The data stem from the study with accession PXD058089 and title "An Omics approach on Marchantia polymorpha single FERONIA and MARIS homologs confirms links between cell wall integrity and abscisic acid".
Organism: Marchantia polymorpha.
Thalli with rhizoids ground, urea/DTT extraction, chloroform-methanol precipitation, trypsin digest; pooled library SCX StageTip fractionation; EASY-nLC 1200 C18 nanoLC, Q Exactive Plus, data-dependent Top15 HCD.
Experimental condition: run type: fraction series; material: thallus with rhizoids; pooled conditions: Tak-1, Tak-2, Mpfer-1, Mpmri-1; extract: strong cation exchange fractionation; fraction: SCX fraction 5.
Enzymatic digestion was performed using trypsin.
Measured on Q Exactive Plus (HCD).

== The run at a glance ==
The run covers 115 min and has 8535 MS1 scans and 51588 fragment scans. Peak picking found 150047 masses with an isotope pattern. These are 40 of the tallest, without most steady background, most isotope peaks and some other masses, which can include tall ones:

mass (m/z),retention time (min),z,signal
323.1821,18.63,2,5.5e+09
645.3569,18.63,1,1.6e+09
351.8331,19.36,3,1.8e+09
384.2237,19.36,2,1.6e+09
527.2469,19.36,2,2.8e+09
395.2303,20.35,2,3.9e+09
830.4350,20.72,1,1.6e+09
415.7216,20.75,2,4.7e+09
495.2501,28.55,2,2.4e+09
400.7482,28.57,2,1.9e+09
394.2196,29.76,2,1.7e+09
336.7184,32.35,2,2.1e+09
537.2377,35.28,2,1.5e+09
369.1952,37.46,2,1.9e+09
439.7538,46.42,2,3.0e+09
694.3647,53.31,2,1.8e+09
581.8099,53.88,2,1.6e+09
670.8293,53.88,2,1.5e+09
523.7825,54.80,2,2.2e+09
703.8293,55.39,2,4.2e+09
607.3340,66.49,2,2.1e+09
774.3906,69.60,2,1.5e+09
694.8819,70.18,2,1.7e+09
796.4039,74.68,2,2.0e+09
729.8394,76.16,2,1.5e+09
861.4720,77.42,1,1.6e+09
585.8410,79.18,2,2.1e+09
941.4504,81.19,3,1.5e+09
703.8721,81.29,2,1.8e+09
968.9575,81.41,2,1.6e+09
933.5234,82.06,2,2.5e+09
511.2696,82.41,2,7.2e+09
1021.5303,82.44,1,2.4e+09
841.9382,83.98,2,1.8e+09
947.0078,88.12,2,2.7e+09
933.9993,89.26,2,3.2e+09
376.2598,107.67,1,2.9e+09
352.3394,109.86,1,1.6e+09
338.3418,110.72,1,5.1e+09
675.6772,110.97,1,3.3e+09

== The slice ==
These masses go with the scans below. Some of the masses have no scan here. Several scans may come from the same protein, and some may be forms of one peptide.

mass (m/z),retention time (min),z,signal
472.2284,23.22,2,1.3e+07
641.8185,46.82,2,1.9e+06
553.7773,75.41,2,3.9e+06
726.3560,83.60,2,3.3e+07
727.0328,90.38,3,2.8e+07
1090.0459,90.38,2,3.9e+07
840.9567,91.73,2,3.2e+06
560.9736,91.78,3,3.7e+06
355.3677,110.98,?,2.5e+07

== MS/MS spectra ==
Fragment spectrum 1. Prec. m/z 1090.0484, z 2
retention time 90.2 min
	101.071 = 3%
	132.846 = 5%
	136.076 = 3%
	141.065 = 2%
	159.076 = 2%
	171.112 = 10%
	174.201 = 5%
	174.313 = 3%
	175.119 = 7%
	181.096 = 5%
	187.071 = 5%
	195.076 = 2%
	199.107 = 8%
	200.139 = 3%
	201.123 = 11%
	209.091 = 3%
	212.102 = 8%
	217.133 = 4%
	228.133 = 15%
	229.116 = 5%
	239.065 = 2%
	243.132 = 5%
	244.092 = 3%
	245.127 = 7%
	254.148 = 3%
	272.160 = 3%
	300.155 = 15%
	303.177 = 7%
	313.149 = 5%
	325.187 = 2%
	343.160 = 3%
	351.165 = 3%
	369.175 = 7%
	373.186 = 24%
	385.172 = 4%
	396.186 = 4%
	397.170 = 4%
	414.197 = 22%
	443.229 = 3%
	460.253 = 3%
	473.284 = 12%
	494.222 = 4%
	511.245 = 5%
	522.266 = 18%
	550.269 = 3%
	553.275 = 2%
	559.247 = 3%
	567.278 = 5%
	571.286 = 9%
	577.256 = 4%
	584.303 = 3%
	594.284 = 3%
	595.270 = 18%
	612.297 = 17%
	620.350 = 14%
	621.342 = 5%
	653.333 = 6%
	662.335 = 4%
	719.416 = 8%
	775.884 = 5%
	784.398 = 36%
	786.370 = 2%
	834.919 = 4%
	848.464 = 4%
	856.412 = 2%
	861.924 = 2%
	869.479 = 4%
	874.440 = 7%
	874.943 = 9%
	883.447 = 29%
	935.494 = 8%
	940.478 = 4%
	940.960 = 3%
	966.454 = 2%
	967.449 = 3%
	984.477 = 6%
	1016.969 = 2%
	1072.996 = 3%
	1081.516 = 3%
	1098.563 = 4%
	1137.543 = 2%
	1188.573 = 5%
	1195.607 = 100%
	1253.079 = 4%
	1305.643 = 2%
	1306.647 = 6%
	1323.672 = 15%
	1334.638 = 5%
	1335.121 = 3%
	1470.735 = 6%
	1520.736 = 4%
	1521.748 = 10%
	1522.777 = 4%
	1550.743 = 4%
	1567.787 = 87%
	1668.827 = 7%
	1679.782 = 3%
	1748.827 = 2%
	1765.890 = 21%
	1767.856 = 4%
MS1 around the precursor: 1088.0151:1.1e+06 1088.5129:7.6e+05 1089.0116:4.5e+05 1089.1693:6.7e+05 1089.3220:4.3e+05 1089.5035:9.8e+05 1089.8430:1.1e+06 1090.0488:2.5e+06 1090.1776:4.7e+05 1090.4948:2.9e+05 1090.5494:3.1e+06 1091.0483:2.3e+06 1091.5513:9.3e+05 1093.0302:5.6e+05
Peptide call: ADLNPTPFQPYSEVFGLQR
Certainty: 99%
Fragment assignments:
175.12: y1
303.18: y2
473.28: y4
620.35: y5
719.42: y6
848.46: y7
935.49: y8
1098.56: y9
1195.61: y10
1323.67: y11
662.34: y11²⁺
1470.74: y12
1567.79: y13
784.40: y13²⁺
1668.83: y14
834.92: y14²⁺
1765.89: y15
883.45: y15²⁺
940.48: y16²⁺
187.07: b2
300.16: b3
414.20: b4
511.25: b5
612.30: b6
856.41: b8
984.48: b9
1305.64: y11-H2O
1306.65: y11-NH3
653.33: y11-H2O²⁺
775.88: y13-NH3²⁺
874.44: y15-H2O²⁺
874.94: y15-NH3²⁺
396.19: b4-H2O
397.17: b4-NH3
494.22: b5-NH3
594.28: b6-H2O
595.27: b6-NH3
967.45: b9-NH3
159.08: a2
272.16: a3
584.30: a6
171.11: internal-GL
181.10: internal-PT-H2O
199.11: internal-PT
200.14: internal-LN-CO
201.12: internal-DL-CO
212.10: internal-NP
217.13: internal-PF-CO
228.13: internal-LN
229.12: internal-DL
245.13: internal-PF
313.15: internal-NPT
325.19: internal-LNP
343.16: internal-DLN
373.19: internal-PFQ
443.23: internal-PTPF
571.29: internal-PTPFQ
101.07: Q immonium
136.08: Y immonium

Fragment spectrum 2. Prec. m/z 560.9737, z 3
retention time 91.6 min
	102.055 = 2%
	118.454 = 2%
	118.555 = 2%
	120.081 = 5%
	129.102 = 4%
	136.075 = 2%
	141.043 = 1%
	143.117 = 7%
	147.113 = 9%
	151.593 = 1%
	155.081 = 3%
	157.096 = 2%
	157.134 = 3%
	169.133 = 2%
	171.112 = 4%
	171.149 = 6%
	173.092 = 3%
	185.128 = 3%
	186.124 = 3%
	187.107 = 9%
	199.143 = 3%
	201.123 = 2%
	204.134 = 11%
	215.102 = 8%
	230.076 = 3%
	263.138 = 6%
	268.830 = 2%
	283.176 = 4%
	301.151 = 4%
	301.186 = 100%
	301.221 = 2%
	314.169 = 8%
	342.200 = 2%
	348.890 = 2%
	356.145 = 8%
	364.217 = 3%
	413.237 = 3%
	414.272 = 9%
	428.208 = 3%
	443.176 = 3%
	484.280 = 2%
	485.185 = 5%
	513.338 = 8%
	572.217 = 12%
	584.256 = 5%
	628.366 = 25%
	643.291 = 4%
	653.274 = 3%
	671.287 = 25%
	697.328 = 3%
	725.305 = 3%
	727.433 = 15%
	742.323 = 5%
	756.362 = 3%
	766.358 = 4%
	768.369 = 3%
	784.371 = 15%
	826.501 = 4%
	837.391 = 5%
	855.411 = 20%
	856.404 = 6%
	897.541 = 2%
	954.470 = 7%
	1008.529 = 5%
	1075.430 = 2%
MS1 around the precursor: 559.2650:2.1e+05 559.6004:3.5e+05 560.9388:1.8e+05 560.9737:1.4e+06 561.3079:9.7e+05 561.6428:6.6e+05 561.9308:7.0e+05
Peptide call: SPEEEVLAVVDVIPGK
Certainty: 99%
Fragment assignments:
147.11: y1
204.13: y2
301.19: y3
414.27: y4
513.34: y5
628.37: y6
727.43: y7
364.22: y7²⁺
826.50: y8
897.54: y9
443.18: b4
572.22: b5
671.29: b6
784.37: b7
855.41: b8
954.47: b9
129.10: y1-H2O
186.12: y2-H2O
187.11: y2-NH3
283.18: y3-H2O
653.27: b6-H2O
766.36: b7-H2O
837.39: b8-H2O
157.10: a2
643.29: a6
143.12: internal-AV-CO
155.08: internal-PG
157.13: internal-LA-CO
171.11: internal-AV
171.15: internal-VV-CO
185.13: internal-LA
199.14: internal-VV
215.10: internal-VD
314.17: internal-VVD
342.20: internal-EVL
356.15: internal-PEE
413.24: internal-EVLA
485.19: internal-PEEE
584.26: internal-PEEEV
102.06: E immonium

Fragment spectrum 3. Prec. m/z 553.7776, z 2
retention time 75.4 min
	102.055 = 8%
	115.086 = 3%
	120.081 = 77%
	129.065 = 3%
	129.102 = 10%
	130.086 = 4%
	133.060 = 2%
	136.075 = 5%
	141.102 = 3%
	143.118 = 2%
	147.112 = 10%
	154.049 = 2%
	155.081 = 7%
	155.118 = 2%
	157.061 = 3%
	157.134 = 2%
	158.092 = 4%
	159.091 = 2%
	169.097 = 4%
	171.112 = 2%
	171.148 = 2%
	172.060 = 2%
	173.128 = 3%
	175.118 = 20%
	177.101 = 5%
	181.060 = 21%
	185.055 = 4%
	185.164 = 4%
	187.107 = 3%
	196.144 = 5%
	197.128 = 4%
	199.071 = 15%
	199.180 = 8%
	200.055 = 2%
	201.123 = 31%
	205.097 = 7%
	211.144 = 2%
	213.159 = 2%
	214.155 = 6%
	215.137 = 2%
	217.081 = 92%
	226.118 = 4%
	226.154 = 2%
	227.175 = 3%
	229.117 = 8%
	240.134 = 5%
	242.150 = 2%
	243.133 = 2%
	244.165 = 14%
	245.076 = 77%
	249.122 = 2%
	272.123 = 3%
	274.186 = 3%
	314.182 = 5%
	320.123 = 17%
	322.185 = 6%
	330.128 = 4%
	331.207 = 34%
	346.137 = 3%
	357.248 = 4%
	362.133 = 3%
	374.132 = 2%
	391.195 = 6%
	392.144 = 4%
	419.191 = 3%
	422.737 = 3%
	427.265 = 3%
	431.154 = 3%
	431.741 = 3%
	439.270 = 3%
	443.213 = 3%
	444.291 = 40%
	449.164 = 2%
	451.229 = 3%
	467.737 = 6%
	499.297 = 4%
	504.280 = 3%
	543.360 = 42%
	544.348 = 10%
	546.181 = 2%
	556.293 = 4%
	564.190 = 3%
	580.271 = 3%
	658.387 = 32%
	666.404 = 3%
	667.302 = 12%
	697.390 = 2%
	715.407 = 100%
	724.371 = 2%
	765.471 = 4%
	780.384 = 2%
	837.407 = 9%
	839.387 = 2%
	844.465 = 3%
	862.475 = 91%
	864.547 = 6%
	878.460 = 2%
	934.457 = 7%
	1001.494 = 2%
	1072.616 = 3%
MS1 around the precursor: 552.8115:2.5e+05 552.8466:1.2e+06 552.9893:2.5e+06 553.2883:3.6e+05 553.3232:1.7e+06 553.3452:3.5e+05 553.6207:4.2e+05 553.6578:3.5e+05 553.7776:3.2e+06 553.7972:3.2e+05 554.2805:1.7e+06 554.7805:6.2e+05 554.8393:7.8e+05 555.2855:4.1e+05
Peptide call: N[+0.9840]EFGDVIGVR
Certainty: 98%
Fragment assignments:
175.12: y1
274.19: y2
331.21: y3
444.29: y4
543.36: y5
658.39: y6
715.41: y7
862.48: y8
431.74: y8²⁺
245.08: b2
392.14: b3
449.16: b4
564.19: b5
158.09: y1-NH3
314.18: y3-NH3
427.27: y4-NH3
697.39: y7-H2O
844.47: y8-H2O
422.74: y8-H2O²⁺
374.13: b3-H2O
431.15: b4-H2O
546.18: b5-H2O
217.08: a2
143.12: internal-IG-CO
171.11: internal-IG
177.10: internal-FG-CO
185.16: internal-VI-CO
205.10: internal-FG
213.16: internal-VI
272.12: internal-GDV
320.12: internal-FGD
419.19: internal-FGDV
102.06: E immonium
120.08: F immonium

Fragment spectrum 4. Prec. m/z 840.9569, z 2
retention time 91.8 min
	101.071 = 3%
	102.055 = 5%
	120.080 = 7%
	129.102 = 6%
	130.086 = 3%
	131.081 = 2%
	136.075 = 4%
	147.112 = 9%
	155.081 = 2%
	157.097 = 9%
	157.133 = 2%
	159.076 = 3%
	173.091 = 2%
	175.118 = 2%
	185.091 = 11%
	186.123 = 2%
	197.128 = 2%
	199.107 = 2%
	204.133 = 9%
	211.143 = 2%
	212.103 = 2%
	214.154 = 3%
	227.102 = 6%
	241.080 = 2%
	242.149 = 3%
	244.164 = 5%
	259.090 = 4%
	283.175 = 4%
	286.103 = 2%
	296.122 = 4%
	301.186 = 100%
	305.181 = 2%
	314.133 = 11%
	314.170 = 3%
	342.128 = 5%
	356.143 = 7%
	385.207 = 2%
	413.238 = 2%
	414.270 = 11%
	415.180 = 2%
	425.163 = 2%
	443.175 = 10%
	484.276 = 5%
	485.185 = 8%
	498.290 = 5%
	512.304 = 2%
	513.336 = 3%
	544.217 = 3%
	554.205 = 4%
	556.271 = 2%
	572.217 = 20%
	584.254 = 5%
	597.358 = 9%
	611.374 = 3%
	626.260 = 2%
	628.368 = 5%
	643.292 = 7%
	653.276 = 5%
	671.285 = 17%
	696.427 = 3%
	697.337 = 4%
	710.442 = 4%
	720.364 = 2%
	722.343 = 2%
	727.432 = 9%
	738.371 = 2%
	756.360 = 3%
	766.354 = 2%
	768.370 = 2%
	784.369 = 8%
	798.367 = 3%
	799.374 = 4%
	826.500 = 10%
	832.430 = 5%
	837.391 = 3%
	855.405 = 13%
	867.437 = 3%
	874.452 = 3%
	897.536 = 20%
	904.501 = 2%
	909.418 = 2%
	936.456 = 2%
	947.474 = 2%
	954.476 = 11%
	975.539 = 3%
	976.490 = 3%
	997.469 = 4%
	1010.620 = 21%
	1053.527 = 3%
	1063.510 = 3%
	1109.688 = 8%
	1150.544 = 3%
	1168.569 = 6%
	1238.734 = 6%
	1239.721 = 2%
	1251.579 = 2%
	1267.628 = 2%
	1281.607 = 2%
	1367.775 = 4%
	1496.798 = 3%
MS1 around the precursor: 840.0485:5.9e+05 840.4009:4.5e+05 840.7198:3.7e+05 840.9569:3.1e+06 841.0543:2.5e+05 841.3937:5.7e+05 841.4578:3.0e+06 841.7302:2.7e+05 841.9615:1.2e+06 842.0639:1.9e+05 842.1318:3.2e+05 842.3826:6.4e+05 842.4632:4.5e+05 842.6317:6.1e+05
Same neutral mass as scan 2, at another charge and at about the same time. Shared peaks include that scan's y2, y3, y4, y5, y6, y7, y8 and y9.
Peptide call: SPEEEVLAVVDVIPGK
Certainty: 99%
Fragment assignments:
147.11: y1
204.13: y2
301.19: y3
414.27: y4
513.34: y5
628.37: y6
727.43: y7
826.50: y8
897.54: y9
1010.62: y10
1109.69: y11
1238.73: y12
1367.78: y13
185.09: b2
314.13: b3
443.18: b4
572.22: b5
671.29: b6
784.37: b7
855.41: b8
954.48: b9
1168.57: b11
1267.63: b12
129.10: y1-H2O
130.09: y1-NH3
186.12: y2-H2O
283.18: y3-H2O
296.12: b3-H2O
425.16: b4-H2O
554.21: b5-H2O
653.28: b6-H2O
766.35: b7-H2O
837.39: b8-H2O
936.46: b9-H2O
157.10: a2
415.18: a4
643.29: a6
155.08: internal-PG
199.11: internal-PE-CO
211.14: internal-IP
227.10: internal-PE
241.08: internal-EE-H2O
259.09: internal-EE
314.17: internal-VVD
356.14: internal-PEE
385.21: internal-AVVD
413.24: internal-EVLA
485.19: internal-PEEE
584.25: internal-PEEEV
697.34: internal-PEEEVL
102.06: E immonium

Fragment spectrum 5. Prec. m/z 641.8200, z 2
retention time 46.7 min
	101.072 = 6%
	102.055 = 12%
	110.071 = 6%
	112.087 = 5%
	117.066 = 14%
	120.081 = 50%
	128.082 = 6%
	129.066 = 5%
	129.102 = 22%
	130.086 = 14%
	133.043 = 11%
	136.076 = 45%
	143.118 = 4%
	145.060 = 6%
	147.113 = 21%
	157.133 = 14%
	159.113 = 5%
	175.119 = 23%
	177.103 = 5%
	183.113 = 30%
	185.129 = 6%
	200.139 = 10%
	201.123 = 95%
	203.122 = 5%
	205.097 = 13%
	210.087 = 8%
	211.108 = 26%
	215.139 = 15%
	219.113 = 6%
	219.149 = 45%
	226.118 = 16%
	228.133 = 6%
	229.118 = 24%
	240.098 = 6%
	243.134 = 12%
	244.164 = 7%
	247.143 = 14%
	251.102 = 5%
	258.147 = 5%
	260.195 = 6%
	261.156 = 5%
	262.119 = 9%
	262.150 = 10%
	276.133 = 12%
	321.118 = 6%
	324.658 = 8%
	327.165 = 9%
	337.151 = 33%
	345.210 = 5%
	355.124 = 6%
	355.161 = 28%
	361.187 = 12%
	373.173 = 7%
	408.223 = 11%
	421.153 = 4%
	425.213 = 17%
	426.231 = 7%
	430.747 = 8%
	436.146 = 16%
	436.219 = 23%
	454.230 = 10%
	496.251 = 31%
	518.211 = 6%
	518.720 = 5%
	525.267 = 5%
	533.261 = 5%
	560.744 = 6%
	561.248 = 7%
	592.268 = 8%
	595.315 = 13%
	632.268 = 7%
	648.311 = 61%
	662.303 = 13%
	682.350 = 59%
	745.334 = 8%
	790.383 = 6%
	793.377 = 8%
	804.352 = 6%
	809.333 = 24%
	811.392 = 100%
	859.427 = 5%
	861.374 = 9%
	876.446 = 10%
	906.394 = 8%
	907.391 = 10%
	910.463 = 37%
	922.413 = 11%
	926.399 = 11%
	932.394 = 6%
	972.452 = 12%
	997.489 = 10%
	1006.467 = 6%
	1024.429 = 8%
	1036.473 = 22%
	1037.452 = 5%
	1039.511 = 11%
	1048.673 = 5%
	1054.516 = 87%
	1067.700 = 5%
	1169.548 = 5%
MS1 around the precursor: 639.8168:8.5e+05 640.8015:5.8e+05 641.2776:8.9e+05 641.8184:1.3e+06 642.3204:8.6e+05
Peptide call: EVGSVESVAYSR
Certainty: 99%
Fragment assignments:
175.12: y1
262.15: y2
425.21: y3
496.25: y4
595.32: y5
682.35: y6
811.39: y7
910.46: y8
997.49: y9
1054.52: y10
229.12: b2
373.17: b4
793.38: y7-H2O
211.11: b2-H2O
355.16: b4-H2O
454.23: b5-H2O
102.06: a1
201.12: a2
258.15: a3
117.07: internal-GS-CO
145.06: internal-GS
251.10: internal-YS
112.09: R-NH3 immonium
136.08: Y immonium
Probably co-isolated: VFNIM[+15.9949]EEQEK (2+, m/z 641.80): y1 147.11, b2 247.14, b3 361.19, y5 662.30, y6 809.33, y7 922.41

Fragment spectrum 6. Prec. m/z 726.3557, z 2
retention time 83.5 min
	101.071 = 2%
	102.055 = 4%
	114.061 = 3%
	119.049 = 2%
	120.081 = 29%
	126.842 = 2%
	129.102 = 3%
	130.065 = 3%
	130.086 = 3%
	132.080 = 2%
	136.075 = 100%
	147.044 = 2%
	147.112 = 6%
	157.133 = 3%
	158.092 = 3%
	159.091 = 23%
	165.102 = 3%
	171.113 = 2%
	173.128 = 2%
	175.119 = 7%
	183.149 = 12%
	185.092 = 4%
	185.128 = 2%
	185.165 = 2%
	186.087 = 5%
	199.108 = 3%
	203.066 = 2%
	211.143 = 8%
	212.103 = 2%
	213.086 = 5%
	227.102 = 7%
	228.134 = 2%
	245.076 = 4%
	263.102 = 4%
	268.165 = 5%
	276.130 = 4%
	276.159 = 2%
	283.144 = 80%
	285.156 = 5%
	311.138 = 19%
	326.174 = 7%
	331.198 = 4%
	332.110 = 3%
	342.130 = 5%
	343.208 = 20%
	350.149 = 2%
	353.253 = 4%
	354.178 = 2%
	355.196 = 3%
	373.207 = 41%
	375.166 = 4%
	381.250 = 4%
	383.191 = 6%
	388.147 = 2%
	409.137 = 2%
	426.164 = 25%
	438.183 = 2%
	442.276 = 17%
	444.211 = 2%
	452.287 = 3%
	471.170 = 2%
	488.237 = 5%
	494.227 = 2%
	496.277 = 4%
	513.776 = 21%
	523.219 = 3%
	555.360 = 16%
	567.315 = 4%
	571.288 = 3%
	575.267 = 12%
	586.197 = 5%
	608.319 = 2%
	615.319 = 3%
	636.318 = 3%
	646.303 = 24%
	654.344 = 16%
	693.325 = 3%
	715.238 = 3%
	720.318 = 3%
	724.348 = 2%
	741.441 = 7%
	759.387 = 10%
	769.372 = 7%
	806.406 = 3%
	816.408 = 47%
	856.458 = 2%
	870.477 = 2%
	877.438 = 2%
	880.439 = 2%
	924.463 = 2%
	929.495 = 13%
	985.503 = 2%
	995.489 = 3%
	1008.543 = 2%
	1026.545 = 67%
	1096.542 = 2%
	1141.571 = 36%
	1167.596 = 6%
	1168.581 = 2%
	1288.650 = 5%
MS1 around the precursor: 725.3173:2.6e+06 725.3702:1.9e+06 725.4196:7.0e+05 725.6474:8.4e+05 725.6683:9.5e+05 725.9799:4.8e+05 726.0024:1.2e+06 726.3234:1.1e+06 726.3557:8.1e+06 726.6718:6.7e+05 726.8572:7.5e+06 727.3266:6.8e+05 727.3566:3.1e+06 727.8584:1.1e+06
Peptide call: YFDPLGLASDPEK
Certainty: 99%
Fragment assignments:
147.11: y1
373.21: y3
488.24: y4
575.27: y5
646.30: y6
759.39: y7
816.41: y8
929.50: y9
1026.55: y10
513.78: y10²⁺
1141.57: y11
571.29: y11²⁺
1288.65: y12
311.14: b2
426.16: b3
523.22: b4
693.33: b6
806.41: b7
877.44: b8
129.10: y1-H2O
130.09: y1-NH3
355.20: y3-H2O
1008.54: y10-H2O
283.14: a2
157.13: internal-LA-CO
171.11: internal-LG
183.15: internal-PL-CO
185.09: internal-DP-CO
185.13: internal-LA
199.11: internal-PE-CO
203.07: internal-SD
211.14: internal-PL
213.09: internal-DP
227.10: internal-PE
263.10: internal-FD
268.17: internal-PLG
342.13: internal-DPE
381.25: internal-PLGL
383.19: internal-DPLG
452.29: internal-PLGLA
102.06: E immonium
120.08: F immonium
136.08: Y immonium

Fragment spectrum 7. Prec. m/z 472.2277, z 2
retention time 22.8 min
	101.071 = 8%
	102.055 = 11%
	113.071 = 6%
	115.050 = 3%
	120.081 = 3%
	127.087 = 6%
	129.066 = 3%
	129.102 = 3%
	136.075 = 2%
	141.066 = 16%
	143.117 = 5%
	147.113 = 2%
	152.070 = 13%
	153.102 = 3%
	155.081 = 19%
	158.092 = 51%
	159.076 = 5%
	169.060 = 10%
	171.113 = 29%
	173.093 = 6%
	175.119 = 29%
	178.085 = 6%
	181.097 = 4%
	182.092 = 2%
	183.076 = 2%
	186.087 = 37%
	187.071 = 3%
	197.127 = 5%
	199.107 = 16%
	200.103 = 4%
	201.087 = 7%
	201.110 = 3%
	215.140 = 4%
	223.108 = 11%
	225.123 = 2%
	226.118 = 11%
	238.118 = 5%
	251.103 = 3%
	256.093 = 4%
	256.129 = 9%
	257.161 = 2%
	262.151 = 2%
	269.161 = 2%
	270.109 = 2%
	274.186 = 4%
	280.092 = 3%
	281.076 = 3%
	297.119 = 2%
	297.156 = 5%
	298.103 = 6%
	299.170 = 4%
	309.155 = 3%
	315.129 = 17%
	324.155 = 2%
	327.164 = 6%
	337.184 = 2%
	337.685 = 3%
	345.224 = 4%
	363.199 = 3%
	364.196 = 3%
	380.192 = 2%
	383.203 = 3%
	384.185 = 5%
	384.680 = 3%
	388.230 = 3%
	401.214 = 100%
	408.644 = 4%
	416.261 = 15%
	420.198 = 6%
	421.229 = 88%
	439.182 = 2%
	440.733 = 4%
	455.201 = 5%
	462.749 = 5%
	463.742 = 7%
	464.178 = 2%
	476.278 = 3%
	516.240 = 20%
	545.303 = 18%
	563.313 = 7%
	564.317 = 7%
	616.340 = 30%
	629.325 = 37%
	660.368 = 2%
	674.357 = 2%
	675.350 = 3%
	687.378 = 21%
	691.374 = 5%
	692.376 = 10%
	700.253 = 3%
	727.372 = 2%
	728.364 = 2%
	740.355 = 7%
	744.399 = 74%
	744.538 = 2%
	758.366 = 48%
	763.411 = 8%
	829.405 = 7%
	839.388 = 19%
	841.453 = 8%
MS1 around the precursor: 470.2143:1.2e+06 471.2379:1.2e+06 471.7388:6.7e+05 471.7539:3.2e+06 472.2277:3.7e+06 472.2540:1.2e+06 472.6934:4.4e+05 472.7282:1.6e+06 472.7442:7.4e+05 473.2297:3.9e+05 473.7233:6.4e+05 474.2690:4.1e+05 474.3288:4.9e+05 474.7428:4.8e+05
Peptide call: NAELDPER
Certainty: 99%
Fragment assignments:
175.12: y1
401.21: y3
516.24: y4
629.33: y5
758.37: y6
829.41: y7
186.09: b2
315.13: b3
383.20: y3-H2O
384.19: y3-NH3
740.36: y6-H2O
169.06: b2-NH3
297.12: b3-H2O
298.10: b3-NH3
158.09: a2
102.06: E immonium
Probably co-isolated: TPGAAEAAVR (2+, m/z 471.75): b2 199.11, b3 256.13, y2 274.19, b4 327.16, y3 345.22, y4 416.26, y5 545.30, y6 616.34, y7 687.38, y8 744.40, y9 841.45

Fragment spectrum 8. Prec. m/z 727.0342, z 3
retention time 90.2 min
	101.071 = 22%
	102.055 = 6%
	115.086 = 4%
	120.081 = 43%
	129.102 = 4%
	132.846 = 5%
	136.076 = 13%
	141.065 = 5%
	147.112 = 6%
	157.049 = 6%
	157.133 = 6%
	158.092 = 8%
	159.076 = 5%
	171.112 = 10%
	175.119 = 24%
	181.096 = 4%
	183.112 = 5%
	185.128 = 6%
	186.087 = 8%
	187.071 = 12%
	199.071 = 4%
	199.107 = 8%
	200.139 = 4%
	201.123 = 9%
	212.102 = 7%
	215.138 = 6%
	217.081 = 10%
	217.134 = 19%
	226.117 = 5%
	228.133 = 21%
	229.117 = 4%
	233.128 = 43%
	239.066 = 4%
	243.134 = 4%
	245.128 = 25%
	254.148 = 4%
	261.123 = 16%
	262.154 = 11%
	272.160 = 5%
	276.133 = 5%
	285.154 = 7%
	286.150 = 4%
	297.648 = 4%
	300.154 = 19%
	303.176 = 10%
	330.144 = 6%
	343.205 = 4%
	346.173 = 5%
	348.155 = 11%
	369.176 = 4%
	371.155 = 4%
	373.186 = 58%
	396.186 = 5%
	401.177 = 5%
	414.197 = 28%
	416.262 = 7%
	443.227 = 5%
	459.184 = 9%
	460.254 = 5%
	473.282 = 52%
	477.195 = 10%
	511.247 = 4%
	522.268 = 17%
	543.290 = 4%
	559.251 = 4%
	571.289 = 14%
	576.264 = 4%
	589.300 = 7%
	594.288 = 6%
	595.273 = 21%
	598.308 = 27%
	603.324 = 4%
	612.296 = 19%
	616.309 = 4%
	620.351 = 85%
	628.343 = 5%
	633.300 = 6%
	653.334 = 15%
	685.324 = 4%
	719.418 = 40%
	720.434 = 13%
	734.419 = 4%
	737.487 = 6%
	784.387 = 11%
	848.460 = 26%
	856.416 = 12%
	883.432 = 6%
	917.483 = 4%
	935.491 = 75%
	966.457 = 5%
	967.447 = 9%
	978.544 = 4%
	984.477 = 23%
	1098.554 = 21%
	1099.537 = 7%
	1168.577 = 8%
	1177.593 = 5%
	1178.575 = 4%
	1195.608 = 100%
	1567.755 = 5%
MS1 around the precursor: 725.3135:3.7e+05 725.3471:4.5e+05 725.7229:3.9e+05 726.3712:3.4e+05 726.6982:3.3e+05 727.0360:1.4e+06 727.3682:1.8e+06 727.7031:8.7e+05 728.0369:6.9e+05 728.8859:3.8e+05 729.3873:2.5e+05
The same neutral mass as scan 1, at another charge and at about the same time. The peaks in common include scan 1's y2, y4, y5, y6, y7, y8, y9 and y10.
Peptide call: ADLNPTPFQPYSEVFGLQR
Certainty: 99%
Fragment assignments:
175.12: y1
303.18: y2
416.26: y3
473.28: y4
620.35: y5
719.42: y6
848.46: y7
935.49: y8
1098.55: y9
1195.61: y10
598.31: y10²⁺
187.07: b2
300.15: b3
414.20: b4
511.25: b5
612.30: b6
856.42: b8
984.48: b9
158.09: y1-NH3
286.15: y2-NH3
603.32: y5-NH3
917.48: y8-H2O
1177.59: y10-H2O
1178.58: y10-NH3
589.30: y10-H2O²⁺
653.33: y11-H2O²⁺
396.19: b4-H2O
594.29: b6-H2O
595.27: b6-NH3
966.46: b9-H2O
967.45: b9-NH3
159.08: a2
272.16: a3
171.11: internal-GL
181.10: internal-PT-H2O
199.07: internal-SE-H2O
199.11: internal-PT
200.14: internal-LN-CO
201.12: internal-DL-CO
212.10: internal-NP
217.08: internal-SE
217.13: internal-PF-CO
226.12: internal-QP
228.13: internal-LN
229.12: internal-DL
233.13: internal-PY-CO
245.13: internal-PF
261.12: internal-PY
276.13: internal-FQ
330.14: internal-PYS-H2O
346.17: internal-TPF
348.16: internal-PYS
373.19: internal-PFQ
443.23: internal-PTPF
477.20: internal-PYSE
571.29: internal-PTPFQ
576.26: internal-PYSEV
633.30: internal-PFQPY
101.07: Q immonium
102.06: E immonium
120.08: F immonium
136.08: Y immonium

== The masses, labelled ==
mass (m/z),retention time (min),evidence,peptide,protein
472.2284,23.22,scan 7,NAELDPER,"Chlorophyll a-b binding protein, chloroplastic (A0A176VRB8)"
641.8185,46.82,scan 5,EVGSVESVAYSR,"Chlorophyll a-b binding protein, chloroplastic (A0A176VRB8)"
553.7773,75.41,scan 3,N[+0.9840]EFGDVIGVR,"Chlorophyll a-b binding protein, chloroplastic (A0A176VRB8)"
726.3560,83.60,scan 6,YFDPLGLASDPEK,"Chlorophyll a-b binding protein, chloroplastic (A0A176VRB8)"
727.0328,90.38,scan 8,ADLNPTPFQPYSEVFGLQR,"Chlorophyll a-b binding protein, chloroplastic (A0A176VRB8)"
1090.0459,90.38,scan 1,ADLNPTPFQPYSEVFGLQR,"Chlorophyll a-b binding protein, chloroplastic (A0A176VRB8)"
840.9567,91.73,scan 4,SPEEEVLAVVDVIPGK,3'-5' exonuclease domain-containing protein (A0A2R6WN62)
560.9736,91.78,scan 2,SPEEEVLAVVDVIPGK,3'-5' exonuclease domain-containing protein (A0A2R6WN62)
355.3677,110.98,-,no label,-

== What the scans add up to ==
- Scans 1, 3, 5, 6, 7 and 8: 5 peptides of Chlorophyll a-b binding protein, chloroplastic (AXG93_2284s1010, A0A176VRB8). These scans cover residues 21-32, 121-130, 135-153, 225-232 and 240-252 of its 307 residues.